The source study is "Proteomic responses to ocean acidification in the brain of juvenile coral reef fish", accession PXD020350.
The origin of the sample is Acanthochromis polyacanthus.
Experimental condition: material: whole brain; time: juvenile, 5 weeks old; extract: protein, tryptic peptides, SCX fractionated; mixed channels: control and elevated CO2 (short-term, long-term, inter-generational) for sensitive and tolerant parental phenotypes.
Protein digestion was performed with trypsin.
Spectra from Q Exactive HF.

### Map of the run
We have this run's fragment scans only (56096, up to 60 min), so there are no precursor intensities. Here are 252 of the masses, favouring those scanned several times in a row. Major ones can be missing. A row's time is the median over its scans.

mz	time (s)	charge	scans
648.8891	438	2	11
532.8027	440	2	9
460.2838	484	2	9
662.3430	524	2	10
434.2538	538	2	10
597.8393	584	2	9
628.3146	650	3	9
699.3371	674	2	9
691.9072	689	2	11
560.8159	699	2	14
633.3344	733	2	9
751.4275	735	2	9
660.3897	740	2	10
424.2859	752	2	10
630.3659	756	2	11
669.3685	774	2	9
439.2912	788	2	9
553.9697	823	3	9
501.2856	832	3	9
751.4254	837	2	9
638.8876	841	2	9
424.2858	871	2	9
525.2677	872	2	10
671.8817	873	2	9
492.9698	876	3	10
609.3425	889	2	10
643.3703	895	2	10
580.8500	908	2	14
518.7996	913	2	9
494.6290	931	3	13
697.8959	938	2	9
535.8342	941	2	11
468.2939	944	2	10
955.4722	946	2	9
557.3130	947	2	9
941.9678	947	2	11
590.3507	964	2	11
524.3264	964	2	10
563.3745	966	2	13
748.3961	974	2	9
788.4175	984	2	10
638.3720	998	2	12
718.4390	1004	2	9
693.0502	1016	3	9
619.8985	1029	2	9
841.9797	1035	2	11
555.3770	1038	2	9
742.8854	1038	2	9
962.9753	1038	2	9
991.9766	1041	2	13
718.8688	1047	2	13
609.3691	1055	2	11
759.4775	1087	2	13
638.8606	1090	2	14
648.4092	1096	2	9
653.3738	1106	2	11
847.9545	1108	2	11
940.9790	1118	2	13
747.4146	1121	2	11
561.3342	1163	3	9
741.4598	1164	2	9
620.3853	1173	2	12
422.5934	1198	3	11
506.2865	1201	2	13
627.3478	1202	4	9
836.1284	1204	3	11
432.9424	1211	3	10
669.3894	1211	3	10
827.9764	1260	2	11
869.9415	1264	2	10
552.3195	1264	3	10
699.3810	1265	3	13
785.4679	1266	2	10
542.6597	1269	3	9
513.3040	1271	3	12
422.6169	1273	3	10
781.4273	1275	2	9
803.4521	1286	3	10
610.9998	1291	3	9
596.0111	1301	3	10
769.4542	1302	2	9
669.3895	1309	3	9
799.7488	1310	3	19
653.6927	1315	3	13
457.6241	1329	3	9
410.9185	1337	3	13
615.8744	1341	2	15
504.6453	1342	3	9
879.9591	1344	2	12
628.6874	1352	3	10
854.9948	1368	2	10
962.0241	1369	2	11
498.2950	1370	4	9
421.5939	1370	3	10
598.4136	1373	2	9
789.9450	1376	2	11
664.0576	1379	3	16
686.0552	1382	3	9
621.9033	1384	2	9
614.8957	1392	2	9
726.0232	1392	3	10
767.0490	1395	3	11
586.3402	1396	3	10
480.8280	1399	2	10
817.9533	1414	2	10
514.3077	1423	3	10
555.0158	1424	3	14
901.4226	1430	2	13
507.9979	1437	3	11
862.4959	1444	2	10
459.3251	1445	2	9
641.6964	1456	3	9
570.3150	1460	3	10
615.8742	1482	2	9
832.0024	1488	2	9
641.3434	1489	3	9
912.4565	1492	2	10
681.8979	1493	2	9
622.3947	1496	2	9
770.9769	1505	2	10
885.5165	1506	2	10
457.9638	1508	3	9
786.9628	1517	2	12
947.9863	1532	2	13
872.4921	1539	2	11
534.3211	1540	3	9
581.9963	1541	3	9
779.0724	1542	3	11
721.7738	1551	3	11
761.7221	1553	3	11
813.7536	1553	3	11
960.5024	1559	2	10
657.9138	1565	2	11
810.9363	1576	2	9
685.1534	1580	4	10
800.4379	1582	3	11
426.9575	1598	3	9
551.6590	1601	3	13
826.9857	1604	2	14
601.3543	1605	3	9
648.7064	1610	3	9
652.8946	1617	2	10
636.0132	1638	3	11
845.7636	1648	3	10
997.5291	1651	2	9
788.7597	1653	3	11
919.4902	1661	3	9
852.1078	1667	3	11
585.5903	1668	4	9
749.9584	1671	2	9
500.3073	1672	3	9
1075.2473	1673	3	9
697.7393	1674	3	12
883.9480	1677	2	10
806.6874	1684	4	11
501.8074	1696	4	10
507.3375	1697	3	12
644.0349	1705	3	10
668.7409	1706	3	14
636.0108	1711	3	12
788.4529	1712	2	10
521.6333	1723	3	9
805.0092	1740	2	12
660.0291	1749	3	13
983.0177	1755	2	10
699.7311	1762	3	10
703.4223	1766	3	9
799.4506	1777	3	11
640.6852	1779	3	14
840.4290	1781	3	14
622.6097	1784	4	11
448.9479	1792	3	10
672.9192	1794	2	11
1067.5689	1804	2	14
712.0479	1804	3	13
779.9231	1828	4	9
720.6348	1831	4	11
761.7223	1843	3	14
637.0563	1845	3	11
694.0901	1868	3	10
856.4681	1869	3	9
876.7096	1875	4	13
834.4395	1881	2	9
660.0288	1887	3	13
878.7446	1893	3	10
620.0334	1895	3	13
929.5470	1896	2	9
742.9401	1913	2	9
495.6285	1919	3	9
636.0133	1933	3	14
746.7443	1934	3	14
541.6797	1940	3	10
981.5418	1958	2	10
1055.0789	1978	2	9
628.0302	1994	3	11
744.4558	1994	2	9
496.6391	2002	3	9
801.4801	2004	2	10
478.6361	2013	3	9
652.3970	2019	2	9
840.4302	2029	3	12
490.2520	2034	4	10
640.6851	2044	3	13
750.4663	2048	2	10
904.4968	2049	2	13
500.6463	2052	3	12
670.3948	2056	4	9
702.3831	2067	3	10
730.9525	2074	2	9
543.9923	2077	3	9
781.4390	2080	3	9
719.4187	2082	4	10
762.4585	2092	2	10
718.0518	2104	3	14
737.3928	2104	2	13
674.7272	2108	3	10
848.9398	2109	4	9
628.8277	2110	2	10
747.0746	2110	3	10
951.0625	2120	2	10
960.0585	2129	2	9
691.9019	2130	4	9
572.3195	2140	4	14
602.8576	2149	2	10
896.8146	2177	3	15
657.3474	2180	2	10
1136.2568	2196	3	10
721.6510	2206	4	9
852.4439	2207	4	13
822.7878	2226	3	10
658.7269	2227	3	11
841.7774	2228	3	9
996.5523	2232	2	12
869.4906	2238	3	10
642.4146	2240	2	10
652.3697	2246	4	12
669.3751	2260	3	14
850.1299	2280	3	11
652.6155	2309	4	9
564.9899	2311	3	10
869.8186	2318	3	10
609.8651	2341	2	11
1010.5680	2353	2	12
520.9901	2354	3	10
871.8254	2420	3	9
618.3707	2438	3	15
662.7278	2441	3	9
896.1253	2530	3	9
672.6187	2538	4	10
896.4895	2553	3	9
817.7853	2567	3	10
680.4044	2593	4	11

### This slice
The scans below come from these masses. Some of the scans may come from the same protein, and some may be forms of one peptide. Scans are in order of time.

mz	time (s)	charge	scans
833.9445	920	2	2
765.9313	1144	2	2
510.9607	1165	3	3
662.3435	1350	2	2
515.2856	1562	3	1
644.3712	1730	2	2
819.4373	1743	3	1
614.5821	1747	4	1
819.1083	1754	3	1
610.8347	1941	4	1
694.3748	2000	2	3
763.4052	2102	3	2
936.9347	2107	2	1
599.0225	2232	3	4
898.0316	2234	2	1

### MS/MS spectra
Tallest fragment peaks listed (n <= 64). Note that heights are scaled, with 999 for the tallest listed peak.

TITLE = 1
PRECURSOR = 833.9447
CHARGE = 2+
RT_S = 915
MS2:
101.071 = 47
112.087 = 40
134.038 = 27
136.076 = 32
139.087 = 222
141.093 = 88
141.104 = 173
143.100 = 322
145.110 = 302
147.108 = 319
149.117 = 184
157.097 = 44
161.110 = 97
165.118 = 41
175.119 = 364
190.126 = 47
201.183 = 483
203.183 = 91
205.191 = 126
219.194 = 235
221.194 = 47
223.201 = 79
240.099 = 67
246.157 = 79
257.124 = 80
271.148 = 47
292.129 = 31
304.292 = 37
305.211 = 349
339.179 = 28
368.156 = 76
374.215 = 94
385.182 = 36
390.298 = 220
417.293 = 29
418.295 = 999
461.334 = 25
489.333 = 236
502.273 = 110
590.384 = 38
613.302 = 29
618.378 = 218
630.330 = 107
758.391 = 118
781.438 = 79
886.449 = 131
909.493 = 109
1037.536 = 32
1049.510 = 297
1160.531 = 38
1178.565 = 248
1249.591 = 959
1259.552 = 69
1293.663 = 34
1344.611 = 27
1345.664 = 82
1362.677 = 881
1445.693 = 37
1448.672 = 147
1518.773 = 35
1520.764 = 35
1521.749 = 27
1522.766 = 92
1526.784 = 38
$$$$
Suggested sequence: [iTRAQ8plex]-IAEYQQQQQAR
Conf.: 0.99
Labelled peaks: 418.295 = b1, 1249.591 = y10, 175.119 = y1, 305.211 = intact tag, 1049.510 = y8, 1178.565 = y9, 489.333 = b2, 390.298 = a1, 618.378 = b3, 886.449 = y7, 758.391 = y6, 502.273 = y4, 909.493 = b5, 630.330 = y5, 374.215 = y3, 257.124 = internal-QQ, 781.438 = b4, 246.157 = y2, 101.071 = Imm-Q, 112.087 = Imm-R-NH3, 590.384 = a3, 385.182 = internal-QQQ, 1293.663 = b8, 136.076 = Imm-Y, 292.129 = internal-YQ, 613.302 = y5-NH3, 461.334 = a2

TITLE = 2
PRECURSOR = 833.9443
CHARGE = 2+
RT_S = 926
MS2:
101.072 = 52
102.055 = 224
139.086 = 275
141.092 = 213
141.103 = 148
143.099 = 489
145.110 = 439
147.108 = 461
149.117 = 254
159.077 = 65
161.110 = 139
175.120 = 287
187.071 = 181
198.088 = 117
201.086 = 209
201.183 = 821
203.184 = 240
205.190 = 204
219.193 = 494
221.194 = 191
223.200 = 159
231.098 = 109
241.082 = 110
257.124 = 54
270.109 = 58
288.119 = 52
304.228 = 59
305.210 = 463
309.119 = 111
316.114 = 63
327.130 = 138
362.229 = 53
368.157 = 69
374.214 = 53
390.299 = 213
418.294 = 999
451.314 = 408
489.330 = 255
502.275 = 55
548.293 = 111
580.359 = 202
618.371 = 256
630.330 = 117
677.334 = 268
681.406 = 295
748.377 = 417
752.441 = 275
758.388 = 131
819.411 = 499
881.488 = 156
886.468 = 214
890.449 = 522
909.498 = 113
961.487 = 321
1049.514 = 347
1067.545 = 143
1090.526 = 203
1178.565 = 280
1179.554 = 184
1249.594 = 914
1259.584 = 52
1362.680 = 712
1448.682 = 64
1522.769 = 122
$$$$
Same precursor as scan 1 and at about the same time. The peaks in common include scan 1's y1, y3, y4, y5, y6, y8, y9 and y10.
Suggested sequence: [iTRAQ8plex]-IAEYQQQQQAR
Conf.: 0.99
Labelled peaks: 418.294 = b1, 1249.594 = y10, 305.210 = intact tag, 1049.514 = y8, 175.120 = y1, 1178.565 = y9, 618.371 = b3, 489.330 = b2, 102.055 = Imm-E, 390.299 = a1, 758.388 = y6, 630.330 = y5, 909.498 = b5, 502.275 = y4, 374.214 = y3, 101.072 = Imm-Q
Apparently also in the isolation window: [iTRAQ8plex]-GGEEAAAAEGGTEGEEATEK[iTRAQ8plex]/3 at m/z 834.41, with 451.314 = y1, 580.359 = y2, 681.406 = y3, 748.377 = b5, 752.441 = y4, 819.411 = b6, 881.488 = y5, 890.449 = b7, 961.487 = b8, 1067.545 = y7, 1090.526 = b9

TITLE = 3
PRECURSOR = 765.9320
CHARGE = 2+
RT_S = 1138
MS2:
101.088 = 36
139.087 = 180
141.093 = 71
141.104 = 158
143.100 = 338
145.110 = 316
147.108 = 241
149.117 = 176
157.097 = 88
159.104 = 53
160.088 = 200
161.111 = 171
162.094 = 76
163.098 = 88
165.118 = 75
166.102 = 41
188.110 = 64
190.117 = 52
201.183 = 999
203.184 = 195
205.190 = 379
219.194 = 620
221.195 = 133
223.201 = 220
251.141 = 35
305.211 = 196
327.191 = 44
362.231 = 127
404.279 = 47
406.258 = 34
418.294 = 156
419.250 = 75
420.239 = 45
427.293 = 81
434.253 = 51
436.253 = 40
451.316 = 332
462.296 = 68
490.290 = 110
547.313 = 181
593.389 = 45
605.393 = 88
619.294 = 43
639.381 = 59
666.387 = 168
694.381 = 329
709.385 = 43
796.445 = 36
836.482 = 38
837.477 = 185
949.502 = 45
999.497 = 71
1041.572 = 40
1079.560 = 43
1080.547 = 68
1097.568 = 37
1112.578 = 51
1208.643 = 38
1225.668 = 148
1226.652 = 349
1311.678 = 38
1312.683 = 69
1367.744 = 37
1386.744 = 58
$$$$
Suggested sequence: [iTRAQ8plex]-GGAGFPTGMK[iTRAQ8plex]
Conf.: 0.99
Labelled peaks: 451.316 = y1, 694.381 = b5, 305.211 = intact tag, 837.477 = y5, 547.313 = b4, 666.387 = a5, 362.231 = b1, 490.290 = b3, 419.250 = b2, 462.296 = a3, 1080.547 = b9, 639.381 = y3, 949.502 = b8, 1041.572 = y7

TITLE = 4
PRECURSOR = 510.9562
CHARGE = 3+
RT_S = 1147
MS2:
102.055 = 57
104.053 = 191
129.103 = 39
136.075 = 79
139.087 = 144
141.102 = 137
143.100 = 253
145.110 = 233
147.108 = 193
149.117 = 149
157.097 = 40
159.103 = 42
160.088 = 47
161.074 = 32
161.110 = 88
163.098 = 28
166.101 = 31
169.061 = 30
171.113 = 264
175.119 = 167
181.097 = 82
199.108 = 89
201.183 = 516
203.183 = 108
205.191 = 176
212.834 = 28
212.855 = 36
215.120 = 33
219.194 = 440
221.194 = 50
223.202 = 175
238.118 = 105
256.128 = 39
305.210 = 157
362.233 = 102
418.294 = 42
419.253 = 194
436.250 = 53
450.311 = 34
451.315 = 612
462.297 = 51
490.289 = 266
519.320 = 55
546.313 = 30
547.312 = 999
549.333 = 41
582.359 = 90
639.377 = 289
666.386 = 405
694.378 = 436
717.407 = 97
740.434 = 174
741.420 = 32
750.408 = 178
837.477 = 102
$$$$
Same neutral mass as scan 3, at another charge and at about the same time. Recurring here: that scan's b1, b2, b3, b4, b5, y1, y3 and y5.
Suggested sequence: [iTRAQ8plex]-GGAGFPTGMK[iTRAQ8plex]
Conf.: 0.99
Labelled peaks: 547.312 = b4, 451.315 = y1, 694.378 = b5, 666.386 = a5, 639.377 = y3, 490.289 = b3, 171.113 = internal-PT-CO, 419.253 = b2, 104.053 = Imm-M, 740.434 = y4, 305.210 = intact tag, 238.118 = internal-PTG-H2O, 837.477 = y5, 362.233 = b1, 582.359 = y2, 199.108 = internal-PT, 181.097 = internal-PT-H2O, 519.320 = a4, 462.297 = a3, 256.128 = internal-PTG

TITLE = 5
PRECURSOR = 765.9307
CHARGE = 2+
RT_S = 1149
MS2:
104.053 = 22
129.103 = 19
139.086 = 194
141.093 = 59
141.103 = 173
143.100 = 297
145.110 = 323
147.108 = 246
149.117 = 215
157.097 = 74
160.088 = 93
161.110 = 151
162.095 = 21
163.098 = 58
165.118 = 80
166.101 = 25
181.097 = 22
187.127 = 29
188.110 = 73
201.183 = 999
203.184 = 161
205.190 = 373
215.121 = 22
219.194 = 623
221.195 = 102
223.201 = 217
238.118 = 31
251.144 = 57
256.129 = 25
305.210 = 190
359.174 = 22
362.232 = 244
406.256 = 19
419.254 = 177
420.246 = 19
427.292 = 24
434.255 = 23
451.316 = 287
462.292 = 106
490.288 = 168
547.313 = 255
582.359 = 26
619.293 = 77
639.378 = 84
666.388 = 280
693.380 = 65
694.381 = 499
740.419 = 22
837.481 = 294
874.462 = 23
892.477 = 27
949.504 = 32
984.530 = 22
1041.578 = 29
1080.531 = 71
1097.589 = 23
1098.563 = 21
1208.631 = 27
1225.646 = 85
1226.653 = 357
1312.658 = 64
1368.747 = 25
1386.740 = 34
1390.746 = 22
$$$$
The same neutral mass as scan 4, at another charge and at about the same time. The peaks in common include scan 4's b3, b4, b5, y1, y2, y3, y4 and y5.
Suggested sequence: [iTRAQ8plex]-GGAGFPTGMK[iTRAQ8plex]
Conf.: 0.99
Labelled peaks: 694.381 = b5, 837.481 = y5, 451.316 = y1, 666.388 = a5, 547.313 = b4, 362.232 = b1, 305.210 = intact tag, 419.254 = b2, 490.288 = b3, 462.292 = a3, 639.378 = y3, 1080.531 = b9, 949.504 = b8, 238.118 = internal-PTG-H2O, 1041.578 = y7, 892.477 = b7, 582.359 = y2, 256.129 = internal-PTG, 874.462 = b7-H2O, 104.053 = Imm-M, 984.530 = y6, 740.419 = y4

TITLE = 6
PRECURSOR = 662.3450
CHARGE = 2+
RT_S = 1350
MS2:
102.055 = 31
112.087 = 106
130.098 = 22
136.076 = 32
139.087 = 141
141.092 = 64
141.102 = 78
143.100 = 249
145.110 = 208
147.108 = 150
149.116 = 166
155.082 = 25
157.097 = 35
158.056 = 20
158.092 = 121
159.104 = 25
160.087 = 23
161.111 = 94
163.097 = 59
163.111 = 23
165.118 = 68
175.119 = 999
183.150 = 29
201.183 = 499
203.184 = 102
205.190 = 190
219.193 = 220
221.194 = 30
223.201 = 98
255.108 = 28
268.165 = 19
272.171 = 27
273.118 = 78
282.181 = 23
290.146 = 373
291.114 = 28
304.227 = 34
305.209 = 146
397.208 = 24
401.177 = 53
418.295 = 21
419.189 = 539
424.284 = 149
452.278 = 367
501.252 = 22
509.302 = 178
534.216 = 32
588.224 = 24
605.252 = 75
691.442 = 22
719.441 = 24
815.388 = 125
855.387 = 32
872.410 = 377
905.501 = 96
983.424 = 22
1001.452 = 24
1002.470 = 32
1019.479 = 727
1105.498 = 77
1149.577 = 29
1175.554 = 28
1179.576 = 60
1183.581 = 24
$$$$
Suggested sequence: [iTRAQ8plex]-FGPLADEDR
Conf.: 0.99
Labelled peaks: 175.119 = y1, 419.189 = y3, 872.410 = y8, 290.146 = y2, 452.278 = b1, 509.302 = b2, 424.284 = a1, 815.388 = y7, 158.092 = y1-NH3, 112.087 = Imm-R-NH3, 905.501 = b6, 273.118 = y2-NH3, 605.252 = y5, 401.177 = y3-H2O, 855.387 = y8-NH3, 534.216 = y4, 102.055 = Imm-E, 1149.577 = b8, 155.082 = internal-GP, 719.441 = b4, 397.208 = internal-PLAD, 588.224 = y5-NH3, 282.181 = internal-PLA, 691.442 = a4, 268.165 = internal-GPL

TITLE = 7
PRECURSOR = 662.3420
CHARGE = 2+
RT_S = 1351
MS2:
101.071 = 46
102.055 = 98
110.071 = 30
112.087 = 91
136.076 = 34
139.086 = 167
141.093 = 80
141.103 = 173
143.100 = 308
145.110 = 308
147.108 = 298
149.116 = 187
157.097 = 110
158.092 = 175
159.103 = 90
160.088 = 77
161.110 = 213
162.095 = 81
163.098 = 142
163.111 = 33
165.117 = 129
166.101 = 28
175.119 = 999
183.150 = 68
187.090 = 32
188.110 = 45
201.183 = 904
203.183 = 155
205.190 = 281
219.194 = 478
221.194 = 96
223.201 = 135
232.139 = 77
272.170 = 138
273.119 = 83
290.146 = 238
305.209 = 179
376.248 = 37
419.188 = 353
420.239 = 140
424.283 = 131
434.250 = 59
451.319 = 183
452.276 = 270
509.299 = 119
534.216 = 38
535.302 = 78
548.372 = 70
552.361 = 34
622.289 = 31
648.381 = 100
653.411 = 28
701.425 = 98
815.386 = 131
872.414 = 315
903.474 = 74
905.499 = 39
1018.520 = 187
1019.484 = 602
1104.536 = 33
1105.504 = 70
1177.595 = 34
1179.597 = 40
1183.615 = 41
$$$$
Same precursor as scan 6 and at about the same time. Shared peaks include scan 6's b2, b6, y1, y2, y3, y4, y7 and y8.
Suggested sequence: [iTRAQ8plex]-FGPLADEDR
Conf.: 0.99
Labelled peaks: 175.119 = y1, 419.188 = y3, 872.414 = y8, 452.276 = b1, 290.146 = y2, 158.092 = y1-NH3, 815.386 = y7, 424.283 = a1, 509.299 = b2, 701.425 = b4-H2O, 102.055 = Imm-E, 112.087 = Imm-R-NH3, 273.119 = y2-NH3, 905.499 = b6, 534.216 = y4

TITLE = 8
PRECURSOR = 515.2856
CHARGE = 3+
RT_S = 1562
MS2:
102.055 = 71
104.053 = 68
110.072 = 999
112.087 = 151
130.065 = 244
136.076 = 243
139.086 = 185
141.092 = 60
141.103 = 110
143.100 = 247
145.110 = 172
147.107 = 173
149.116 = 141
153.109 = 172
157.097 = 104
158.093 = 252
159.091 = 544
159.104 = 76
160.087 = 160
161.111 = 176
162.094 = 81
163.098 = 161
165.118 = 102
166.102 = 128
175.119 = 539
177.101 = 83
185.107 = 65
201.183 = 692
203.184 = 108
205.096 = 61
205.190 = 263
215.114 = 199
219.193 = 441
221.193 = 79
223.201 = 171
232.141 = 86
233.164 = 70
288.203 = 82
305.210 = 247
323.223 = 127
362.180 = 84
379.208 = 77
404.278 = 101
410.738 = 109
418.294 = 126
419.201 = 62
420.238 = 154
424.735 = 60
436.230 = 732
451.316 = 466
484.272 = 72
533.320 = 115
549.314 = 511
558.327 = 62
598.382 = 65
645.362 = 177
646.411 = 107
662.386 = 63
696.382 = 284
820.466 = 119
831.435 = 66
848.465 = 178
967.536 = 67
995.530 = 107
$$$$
Suggested sequence: [iTRAQ8plex]-RGGSWFLGFGR
Conf.: 0.99
Labelled peaks: 436.230 = y4, 159.091 = Imm-W, 175.119 = y1, 549.314 = y5, 696.382 = y6, 158.093 = y1-NH3, 305.210 = intact tag, 215.114 = y2-NH3, 848.465 = b5, 645.362 = b4-NH3, 112.087 = Imm-R-NH3, 995.530 = b6, 232.141 = y2, 362.180 = y3-NH3, 379.208 = y3, 967.536 = a6, 831.435 = b5-NH3, 662.386 = b4, 558.327 = b3-NH3, 419.201 = y4-NH3, 424.735 = b5^2

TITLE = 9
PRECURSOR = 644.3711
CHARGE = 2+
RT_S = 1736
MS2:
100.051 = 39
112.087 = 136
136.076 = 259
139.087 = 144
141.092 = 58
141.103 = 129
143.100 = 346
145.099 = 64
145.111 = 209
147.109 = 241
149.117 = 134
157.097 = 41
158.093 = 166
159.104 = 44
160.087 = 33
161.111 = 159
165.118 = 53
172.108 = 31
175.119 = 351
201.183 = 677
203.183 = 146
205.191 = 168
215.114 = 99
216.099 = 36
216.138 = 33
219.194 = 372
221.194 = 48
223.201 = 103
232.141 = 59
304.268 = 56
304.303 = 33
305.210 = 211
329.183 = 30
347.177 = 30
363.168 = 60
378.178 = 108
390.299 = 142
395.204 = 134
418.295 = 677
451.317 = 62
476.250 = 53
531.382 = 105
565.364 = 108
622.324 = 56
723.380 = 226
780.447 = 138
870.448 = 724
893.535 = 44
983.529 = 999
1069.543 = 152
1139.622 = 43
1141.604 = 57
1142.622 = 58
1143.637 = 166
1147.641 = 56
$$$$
Suggested sequence: [iTRAQ8plex]-IFTNLYGR
Conf.: 0.99
Labelled peaks: 870.448 = y7, 418.295 = b1, 175.119 = y1, 136.076 = Imm-Y, 723.380 = y6, 305.210 = intact tag, 158.093 = y1-NH3, 390.299 = a1, 780.447 = b4, 112.087 = Imm-R-NH3, 395.204 = y3, 378.178 = y3-NH3, 565.364 = b2, 215.114 = y2-NH3, 363.168 = internal-FTN, 232.141 = y2, 622.324 = y5, 476.250 = internal-FTNL, 893.535 = b5, 329.183 = internal-TNL

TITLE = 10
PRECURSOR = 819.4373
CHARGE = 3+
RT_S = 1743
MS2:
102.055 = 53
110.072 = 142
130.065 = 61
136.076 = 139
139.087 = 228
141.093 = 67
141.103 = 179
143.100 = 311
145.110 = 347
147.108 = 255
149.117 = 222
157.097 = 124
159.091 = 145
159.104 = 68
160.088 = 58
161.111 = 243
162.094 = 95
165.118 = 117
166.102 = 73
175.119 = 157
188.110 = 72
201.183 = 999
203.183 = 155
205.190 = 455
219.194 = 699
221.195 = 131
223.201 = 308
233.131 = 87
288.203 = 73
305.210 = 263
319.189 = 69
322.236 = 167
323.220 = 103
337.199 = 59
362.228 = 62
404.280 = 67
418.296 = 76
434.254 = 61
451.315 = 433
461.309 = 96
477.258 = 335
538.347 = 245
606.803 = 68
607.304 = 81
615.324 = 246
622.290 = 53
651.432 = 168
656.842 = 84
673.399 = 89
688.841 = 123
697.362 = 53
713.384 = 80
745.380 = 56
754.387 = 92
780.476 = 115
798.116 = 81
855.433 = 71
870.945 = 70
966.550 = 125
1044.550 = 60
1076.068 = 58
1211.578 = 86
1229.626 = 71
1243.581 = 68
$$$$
Suggested sequence: [iTRAQ8plex]-GDARPAEIDM[Oxidation]IWELSK[iTRAQ8plex] with an M+1 precursor
Conf.: 0.99
Labelled peaks: 451.315 = y1, 477.258 = b2, 305.210 = intact tag, 615.324 = b9^2, 538.347 = y2, 651.432 = y3, 159.091 = Imm-W, 966.550 = y5, 688.841 = b10^2, 780.476 = y4, 607.304 = b9-NH3^2 13C, 1229.626 = b9, 606.803 = b9-NH3^2, 362.228 = b1, 745.380 = b11^2, 102.055 = Imm-E

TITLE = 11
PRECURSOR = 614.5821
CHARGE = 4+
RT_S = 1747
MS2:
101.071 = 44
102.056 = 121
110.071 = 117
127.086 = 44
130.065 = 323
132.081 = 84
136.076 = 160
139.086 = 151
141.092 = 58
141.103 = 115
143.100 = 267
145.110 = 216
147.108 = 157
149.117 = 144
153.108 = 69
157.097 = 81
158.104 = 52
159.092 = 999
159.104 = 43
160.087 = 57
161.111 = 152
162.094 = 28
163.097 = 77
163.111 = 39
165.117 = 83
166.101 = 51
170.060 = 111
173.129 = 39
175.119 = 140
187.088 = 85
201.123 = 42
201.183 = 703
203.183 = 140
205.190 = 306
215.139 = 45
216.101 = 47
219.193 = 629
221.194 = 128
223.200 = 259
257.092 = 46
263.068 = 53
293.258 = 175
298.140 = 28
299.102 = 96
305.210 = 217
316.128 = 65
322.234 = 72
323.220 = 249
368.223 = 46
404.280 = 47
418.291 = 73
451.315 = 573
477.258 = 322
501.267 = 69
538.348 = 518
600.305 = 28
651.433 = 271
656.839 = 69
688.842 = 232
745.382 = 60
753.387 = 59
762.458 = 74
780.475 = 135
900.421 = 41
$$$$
Suggested sequence: [iTRAQ8plex]-GDARPAEIDM[Oxidation]IWELSK[iTRAQ8plex]
Conf.: 0.99
Labelled peaks: 159.092 = Imm-W, 451.315 = y1, 538.348 = y2, 477.258 = b2, 651.433 = y3, 688.842 = b10^2, 305.210 = intact tag, 780.475 = y4, 102.056 = Imm-E, 762.458 = y4-H2O, 501.267 = b7^2, 745.382 = b11^2, 298.140 = internal-PAE

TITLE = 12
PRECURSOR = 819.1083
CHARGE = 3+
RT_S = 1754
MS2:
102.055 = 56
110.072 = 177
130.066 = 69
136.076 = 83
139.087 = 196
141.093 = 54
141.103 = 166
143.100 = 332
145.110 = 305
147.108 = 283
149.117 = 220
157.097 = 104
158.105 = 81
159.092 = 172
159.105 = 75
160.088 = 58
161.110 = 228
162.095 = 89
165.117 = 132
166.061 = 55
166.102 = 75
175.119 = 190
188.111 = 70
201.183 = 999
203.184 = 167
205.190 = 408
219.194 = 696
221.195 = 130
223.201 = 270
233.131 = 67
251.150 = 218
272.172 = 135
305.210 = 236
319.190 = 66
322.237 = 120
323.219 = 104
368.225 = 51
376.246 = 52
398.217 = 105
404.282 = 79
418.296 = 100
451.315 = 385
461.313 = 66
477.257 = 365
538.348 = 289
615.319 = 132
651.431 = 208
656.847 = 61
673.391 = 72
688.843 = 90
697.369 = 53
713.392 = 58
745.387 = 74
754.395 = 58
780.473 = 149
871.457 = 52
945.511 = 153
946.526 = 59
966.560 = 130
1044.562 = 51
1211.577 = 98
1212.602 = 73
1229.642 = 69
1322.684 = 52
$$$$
The same neutral mass as scan 11, at another charge and at about the same time. Recurring here: that scan's b2, b10^2, b11^2, y1, y2, y3 and y4.
Suggested sequence: [iTRAQ8plex]-GDARPAEIDM[Oxidation]IWELSK[iTRAQ8plex]
Conf.: 0.99
Labelled peaks: 451.315 = y1, 477.257 = b2, 538.348 = y2, 305.210 = intact tag, 651.431 = y3, 159.092 = Imm-W, 945.511 = y13-H2O^2, 780.473 = y4, 615.319 = b9^2, 966.560 = y5, 688.843 = b10^2, 745.387 = b11^2, 1212.602 = b9-NH3, 1229.642 = b9, 102.055 = Imm-E

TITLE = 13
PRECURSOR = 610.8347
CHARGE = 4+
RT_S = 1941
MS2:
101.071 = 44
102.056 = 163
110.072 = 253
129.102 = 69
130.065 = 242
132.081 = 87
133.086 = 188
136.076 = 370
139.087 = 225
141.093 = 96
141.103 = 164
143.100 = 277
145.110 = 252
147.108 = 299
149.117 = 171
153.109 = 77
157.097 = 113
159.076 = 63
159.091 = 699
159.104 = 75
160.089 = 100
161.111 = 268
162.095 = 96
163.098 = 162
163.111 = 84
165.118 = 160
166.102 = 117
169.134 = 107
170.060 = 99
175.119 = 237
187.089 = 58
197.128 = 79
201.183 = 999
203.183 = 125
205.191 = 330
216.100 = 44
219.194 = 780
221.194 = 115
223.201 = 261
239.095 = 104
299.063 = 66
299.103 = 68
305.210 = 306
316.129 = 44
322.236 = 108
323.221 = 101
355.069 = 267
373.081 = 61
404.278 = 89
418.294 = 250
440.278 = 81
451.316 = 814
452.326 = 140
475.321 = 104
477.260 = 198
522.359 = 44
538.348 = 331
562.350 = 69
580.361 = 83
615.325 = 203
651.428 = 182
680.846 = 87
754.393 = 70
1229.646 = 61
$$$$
Suggested sequence: [iTRAQ8plex]-GDARPAEIDMIWELSK[iTRAQ8plex] with an M+1 precursor
Conf.: 0.85
Labelled peaks: 451.316 = y1, 159.091 = Imm-W, 538.348 = y2, 305.210 = intact tag, 615.325 = b9^2, 477.260 = b2, 651.428 = y3, 102.056 = Imm-E, 680.846 = b10^2, 1229.646 = b9

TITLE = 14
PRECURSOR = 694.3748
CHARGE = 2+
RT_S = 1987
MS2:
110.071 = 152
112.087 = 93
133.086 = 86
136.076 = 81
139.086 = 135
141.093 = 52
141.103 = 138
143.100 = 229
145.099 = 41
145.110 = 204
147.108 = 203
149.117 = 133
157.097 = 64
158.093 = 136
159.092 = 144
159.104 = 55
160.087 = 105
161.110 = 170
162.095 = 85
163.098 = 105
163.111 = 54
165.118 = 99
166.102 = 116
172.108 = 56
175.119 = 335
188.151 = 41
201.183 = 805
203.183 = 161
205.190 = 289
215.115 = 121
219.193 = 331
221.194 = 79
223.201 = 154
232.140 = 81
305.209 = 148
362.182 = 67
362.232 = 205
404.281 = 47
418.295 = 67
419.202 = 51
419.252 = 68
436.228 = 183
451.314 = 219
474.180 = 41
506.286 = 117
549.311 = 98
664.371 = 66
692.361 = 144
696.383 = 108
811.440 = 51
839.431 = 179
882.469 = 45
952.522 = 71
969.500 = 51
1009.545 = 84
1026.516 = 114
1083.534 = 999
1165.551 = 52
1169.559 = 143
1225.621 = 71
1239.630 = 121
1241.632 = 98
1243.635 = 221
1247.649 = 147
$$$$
Compared with scan 8, this peptide measures about 156.10 Da lighter. Recurring here: that scan's y1, y2, y4, y5 and y6. Moved by the same mass: that scan's b4 to 506.286 (b3 here), b5 to 692.361 (b4 here), b6 to 839.431 (b5 here).
Suggested sequence: [iTRAQ8plex]-GGSWFLGFGR
Conf.: 0.99
Labelled peaks: 175.119 = y1, 362.232 = b1, 436.228 = y4, 839.431 = b5, 305.209 = intact tag, 692.361 = b4, 159.092 = Imm-W, 158.093 = y1-NH3, 215.115 = y2-NH3, 506.286 = b3, 1026.516 = y9, 696.383 = y6, 549.311 = y5, 112.087 = Imm-R-NH3, 1009.545 = b7, 232.140 = y2, 952.522 = b6, 419.252 = b2, 362.182 = y3-NH3, 664.371 = a4, 419.202 = y4-NH3, 969.500 = y8, 811.440 = a5, 882.469 = y7

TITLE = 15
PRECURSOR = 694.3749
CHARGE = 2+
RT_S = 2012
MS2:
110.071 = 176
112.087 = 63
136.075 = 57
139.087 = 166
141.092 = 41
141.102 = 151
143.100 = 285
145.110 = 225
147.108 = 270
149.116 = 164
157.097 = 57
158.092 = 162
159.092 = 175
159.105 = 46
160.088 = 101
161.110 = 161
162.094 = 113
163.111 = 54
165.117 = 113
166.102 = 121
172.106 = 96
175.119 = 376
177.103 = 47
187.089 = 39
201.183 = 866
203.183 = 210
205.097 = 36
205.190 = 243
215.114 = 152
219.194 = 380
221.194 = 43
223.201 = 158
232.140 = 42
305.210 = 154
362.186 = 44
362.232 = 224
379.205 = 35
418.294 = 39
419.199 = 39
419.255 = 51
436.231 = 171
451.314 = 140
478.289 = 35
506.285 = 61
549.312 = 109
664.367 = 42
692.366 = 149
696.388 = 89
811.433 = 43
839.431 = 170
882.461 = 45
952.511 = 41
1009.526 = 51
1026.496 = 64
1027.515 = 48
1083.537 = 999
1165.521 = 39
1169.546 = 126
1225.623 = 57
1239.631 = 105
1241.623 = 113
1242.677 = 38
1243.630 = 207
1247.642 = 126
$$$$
Same precursor as scan 14 and at about the same time. Recurring here: scan 14's b7, y1, y2, y4, y5, y6, y7 and y9.
Suggested sequence: [iTRAQ8plex]-GGSWFLGFGR
Conf.: 0.99
Labelled peaks: 175.119 = y1, 362.232 = b1, 159.092 = Imm-W, 436.231 = y4, 839.431 = b5, 158.092 = y1-NH3, 305.210 = intact tag, 215.114 = y2-NH3, 692.366 = b4, 549.312 = y5, 696.388 = y6, 1026.496 = y9, 112.087 = Imm-R-NH3, 506.285 = b3, 419.255 = b2, 1009.526 = b7, 882.461 = y7, 362.186 = y3-NH3, 811.433 = a5, 664.367 = a4, 232.140 = y2, 952.511 = b6, 419.199 = y4-NH3, 379.205 = y3, 478.289 = a3

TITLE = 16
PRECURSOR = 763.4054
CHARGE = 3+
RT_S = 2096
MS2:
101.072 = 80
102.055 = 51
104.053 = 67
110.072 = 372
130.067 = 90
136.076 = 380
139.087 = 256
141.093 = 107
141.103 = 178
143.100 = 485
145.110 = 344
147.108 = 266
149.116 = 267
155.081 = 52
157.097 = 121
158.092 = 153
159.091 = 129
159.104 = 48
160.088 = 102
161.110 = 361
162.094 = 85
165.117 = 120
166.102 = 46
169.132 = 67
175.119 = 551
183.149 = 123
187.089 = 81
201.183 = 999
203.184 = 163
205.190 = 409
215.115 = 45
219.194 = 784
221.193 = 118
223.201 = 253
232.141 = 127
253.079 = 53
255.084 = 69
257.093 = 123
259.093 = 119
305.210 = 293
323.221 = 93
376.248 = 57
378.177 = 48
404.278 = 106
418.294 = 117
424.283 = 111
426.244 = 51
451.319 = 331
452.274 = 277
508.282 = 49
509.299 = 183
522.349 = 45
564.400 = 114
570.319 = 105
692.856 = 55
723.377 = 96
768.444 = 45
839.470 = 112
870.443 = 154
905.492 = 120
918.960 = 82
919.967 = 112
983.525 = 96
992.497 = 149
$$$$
Relative to scan 6, this peptide measures about 964.52 Da heavier. Recurring here: that scan's b1, b2, b6 and y1.
Suggested sequence: [iTRAQ8plex]-FGPLADEDRIFTNLYGR
Conf.: 0.99
Labelled peaks: 175.119 = y1, 136.076 = Imm-Y, 305.210 = intact tag, 452.274 = b1, 509.299 = b2, 870.443 = y7, 158.092 = y1-NH3, 232.141 = y2, 905.492 = b6, 424.283 = a1, 570.319 = y9^2, 723.377 = y6, 983.525 = y8, 918.960 = y16^2, 102.055 = Imm-E, 508.282 = y4, 378.177 = y3-NH3, 215.115 = y2-NH3

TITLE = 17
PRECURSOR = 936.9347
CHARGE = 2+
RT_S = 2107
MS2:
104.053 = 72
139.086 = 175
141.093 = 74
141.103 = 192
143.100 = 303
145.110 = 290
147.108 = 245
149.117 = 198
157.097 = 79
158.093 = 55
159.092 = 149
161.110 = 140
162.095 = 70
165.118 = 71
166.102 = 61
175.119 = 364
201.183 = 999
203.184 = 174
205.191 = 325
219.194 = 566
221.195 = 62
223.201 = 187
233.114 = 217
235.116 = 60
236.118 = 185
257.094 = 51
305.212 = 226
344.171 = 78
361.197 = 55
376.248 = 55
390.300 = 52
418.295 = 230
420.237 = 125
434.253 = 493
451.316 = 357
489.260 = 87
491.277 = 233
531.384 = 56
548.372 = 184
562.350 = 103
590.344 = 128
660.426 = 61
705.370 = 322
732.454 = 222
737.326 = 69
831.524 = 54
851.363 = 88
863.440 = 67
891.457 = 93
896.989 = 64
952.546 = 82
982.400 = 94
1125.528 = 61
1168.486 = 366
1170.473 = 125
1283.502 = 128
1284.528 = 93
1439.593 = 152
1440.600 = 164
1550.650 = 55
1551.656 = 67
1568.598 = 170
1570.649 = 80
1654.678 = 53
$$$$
Suggested sequence: [iTRAQ8plex]-EGVDWMNNMMWR
Conf.: 0.90
Labelled peaks: 434.253 = b1, 1168.486 = y8, 175.119 = y1, 705.370 = b4, 491.277 = b2, 305.212 = intact tag, 1440.600 = y11 13C, 1439.593 = y11, 159.092 = Imm-W, 590.344 = b3, 1283.502 = y9, 562.350 = a3, 982.400 = y7, 891.457 = b5, 851.363 = y6, 344.171 = y2-NH3, 104.053 = Imm-M, 737.326 = y5, 158.093 = y1-NH3, 361.197 = y2

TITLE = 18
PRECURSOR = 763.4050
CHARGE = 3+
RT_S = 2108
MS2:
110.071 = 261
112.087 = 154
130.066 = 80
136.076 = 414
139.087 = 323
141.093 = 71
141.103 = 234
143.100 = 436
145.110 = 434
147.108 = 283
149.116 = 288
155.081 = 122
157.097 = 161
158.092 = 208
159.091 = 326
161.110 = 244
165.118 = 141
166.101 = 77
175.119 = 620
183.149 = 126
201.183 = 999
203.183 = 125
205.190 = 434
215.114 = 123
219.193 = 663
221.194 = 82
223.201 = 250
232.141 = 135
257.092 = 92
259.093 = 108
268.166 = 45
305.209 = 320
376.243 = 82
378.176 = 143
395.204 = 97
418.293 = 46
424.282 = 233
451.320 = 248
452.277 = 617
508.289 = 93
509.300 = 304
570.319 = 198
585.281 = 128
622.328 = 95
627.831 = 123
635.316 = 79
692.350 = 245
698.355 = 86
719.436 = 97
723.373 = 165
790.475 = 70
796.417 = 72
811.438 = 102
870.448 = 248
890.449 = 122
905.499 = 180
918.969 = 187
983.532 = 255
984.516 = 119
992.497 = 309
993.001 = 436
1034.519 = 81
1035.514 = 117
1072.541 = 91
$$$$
The same precursor as scan 16 and at about the same time. Recurring here: scan 16's y1, y2, y4, y6, y7, y8, y9^2 and y16^2.
Suggested sequence: [iTRAQ8plex]-FGPLADEDRIFTNLYGR
Conf.: 0.99
Labelled peaks: 175.119 = y1, 452.277 = b1, 136.076 = Imm-Y, 305.209 = intact tag, 509.300 = b2, 983.532 = y8, 870.448 = y7, 692.350 = y11^2, 424.282 = a1, 158.092 = y1-NH3, 570.319 = y9^2, 918.969 = y16^2, 905.499 = b6, 723.373 = y6, 112.087 = Imm-R-NH3, 378.176 = y3-NH3, 232.141 = y2, 215.114 = y2-NH3, 627.831 = y10^2, 890.449 = y15^2, 395.204 = y3, 719.436 = b4, 622.328 = y5, 508.289 = y4, 790.475 = b5, 268.166 = internal-GPL

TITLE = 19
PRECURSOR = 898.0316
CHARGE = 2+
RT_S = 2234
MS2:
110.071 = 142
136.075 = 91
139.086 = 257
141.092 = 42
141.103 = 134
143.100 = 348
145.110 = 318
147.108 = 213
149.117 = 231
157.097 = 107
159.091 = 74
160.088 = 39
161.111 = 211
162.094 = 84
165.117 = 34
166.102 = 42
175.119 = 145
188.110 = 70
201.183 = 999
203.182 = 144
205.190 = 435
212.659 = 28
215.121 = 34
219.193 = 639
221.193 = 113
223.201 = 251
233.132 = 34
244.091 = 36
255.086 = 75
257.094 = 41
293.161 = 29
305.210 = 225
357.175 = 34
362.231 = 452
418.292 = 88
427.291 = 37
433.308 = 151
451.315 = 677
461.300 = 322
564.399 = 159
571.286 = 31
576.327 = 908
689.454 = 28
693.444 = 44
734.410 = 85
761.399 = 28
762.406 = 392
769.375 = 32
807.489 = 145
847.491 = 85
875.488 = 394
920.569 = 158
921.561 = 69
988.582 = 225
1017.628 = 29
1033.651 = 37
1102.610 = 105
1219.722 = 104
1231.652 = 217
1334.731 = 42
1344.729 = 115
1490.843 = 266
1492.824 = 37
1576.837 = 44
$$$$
Suggested sequence: [iTRAQ8plex]-GVDWILNEIK[iTRAQ8plex]
Conf.: 0.99
Labelled peaks: 576.327 = b3, 451.315 = y1, 362.231 = b1, 875.488 = b5, 762.406 = b4, 461.300 = b2, 305.210 = intact tag, 988.582 = b6, 1231.652 = b8, 564.399 = y2, 920.569 = y5, 433.308 = a2, 807.489 = y4, 1344.729 = b9, 1102.610 = b7, 1219.722 = y7, 847.491 = a5, 734.410 = a4, 159.091 = Imm-W, 693.444 = y3, 1033.651 = y6, 244.091 = internal-NE, 357.175 = internal-LNE

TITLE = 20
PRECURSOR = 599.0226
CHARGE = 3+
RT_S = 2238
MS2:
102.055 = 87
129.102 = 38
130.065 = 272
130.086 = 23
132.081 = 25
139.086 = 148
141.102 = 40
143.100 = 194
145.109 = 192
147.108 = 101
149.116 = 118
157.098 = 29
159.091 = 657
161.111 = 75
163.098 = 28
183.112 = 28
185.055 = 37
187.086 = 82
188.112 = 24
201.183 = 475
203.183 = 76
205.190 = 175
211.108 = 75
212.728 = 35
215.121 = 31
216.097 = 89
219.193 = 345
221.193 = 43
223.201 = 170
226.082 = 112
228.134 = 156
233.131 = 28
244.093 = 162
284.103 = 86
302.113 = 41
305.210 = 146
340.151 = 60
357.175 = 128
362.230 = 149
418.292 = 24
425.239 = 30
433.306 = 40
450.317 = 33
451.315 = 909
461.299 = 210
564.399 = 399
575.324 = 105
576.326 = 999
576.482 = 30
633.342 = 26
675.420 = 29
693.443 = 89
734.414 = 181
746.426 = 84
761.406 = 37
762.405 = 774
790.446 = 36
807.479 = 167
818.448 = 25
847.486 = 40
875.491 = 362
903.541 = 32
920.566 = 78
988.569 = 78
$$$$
The same neutral mass as scan 19, in a different charge state and at about the same time. Recurring here: that scan's b4, b5, b6, y1, y2, y3, y4 and y5.
Suggested sequence: [iTRAQ8plex]-GVDWILNEIK[iTRAQ8plex]
Conf.: 0.99
Labelled peaks: 576.326 = b3, 451.315 = y1, 762.405 = b4, 159.091 = Imm-W, 564.399 = y2, 875.491 = b5, 461.299 = b2, 734.414 = a4, 807.479 = y4, 244.093 = internal-NE, 228.134 = internal-LN, 362.230 = b1, 305.210 = intact tag, 357.175 = internal-LNE, 226.082 = internal-NE-H2O, 693.443 = y3, 216.097 = internal-NE-CO, 102.055 = Imm-E, 988.569 = b6, 920.566 = y5, 302.113 = internal-DW, 433.306 = a2, 903.541 = y5-NH3

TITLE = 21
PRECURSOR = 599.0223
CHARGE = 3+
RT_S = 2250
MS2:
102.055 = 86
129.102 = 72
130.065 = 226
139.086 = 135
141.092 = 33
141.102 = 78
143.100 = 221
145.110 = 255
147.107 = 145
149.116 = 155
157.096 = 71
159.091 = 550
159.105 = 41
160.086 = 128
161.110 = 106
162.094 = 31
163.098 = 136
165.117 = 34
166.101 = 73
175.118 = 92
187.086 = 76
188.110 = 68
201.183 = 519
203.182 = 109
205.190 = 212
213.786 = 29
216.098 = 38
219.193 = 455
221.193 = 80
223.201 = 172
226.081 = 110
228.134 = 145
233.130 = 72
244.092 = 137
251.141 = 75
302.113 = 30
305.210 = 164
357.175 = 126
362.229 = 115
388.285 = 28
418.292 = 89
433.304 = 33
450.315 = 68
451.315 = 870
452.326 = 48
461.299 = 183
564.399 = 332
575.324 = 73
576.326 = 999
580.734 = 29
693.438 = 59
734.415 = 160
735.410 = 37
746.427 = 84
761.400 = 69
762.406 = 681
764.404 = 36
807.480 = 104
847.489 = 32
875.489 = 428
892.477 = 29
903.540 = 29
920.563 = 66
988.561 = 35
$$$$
The same precursor as scan 20 and at about the same time. The peaks in common include that scan's b4, b5, b6, y1, y2, y3, y4 and y5.
Suggested sequence: [iTRAQ8plex]-GVDWILNEIK[iTRAQ8plex]
Conf.: 0.99
Labelled peaks: 576.326 = b3, 451.315 = y1, 762.406 = b4, 159.091 = Imm-W, 875.489 = b5, 564.399 = y2, 461.299 = b2, 305.210 = intact tag, 228.134 = internal-LN, 244.092 = internal-NE, 357.175 = internal-LNE, 362.229 = b1, 226.081 = internal-NE-H2O, 807.480 = y4, 102.055 = Imm-E, 920.563 = y5, 693.438 = y3, 216.098 = internal-NE-CO, 988.561 = b6, 433.304 = a2, 847.489 = a5, 302.113 = internal-DW, 903.540 = y5-NH3

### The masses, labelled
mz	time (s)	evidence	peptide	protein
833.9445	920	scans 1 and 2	[iTRAQ8plex]-IAEYQQQQQAR	NDUFV1
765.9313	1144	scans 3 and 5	[iTRAQ8plex]-GGAGFPTGMK[iTRAQ8plex]	NDUFV1
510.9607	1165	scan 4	[iTRAQ8plex]-GGAGFPTGMK[iTRAQ8plex]	NDUFV1
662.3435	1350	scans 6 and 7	[iTRAQ8plex]-FGPLADEDR	NDUFV1
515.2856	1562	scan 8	[iTRAQ8plex]-RGGSWFLGFGR	NDUFV1
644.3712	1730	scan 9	[iTRAQ8plex]-IFTNLYGR	NDUFV1
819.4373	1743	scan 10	[iTRAQ8plex]-GDARPAEIDM[Oxidation]IWELSK[iTRAQ8plex] with an M+1 precursor	NDUFV1
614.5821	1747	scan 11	[iTRAQ8plex]-GDARPAEIDM[Oxidation]IWELSK[iTRAQ8plex]	NDUFV1
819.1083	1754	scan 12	[iTRAQ8plex]-GDARPAEIDM[Oxidation]IWELSK[iTRAQ8plex]	NDUFV1
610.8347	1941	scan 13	[iTRAQ8plex]-GDARPAEIDMIWELSK[iTRAQ8plex] with an M+1 precursor	NDUFV1
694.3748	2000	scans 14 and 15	[iTRAQ8plex]-GGSWFLGFGR	NDUFV1
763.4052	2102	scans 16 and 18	[iTRAQ8plex]-FGPLADEDRIFTNLYGR	NDUFV1
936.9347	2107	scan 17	[iTRAQ8plex]-EGVDWMNNMMWR	NDUFV1
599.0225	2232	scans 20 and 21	[iTRAQ8plex]-GVDWILNEIK[iTRAQ8plex]	NDUFV1
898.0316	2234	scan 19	[iTRAQ8plex]-GVDWILNEIK[iTRAQ8plex]	NDUFV1

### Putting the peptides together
- Scans 1, 2, 3, 4, 5, 6, 7, 8, 9, 10, 11, 12, 13, 14, 15, 16, 17, 18, 19, 20 and 21: 10 peptides of NADH dehydrogenase [ubiquinone] flavoprotein 1, mitochondrial (NDUFV1, A0A3Q1G279). These scans cover residues 88-104, 128-137, 145-154, 313-323, 443-454, 458-473 and 506-516 of its 517 residues.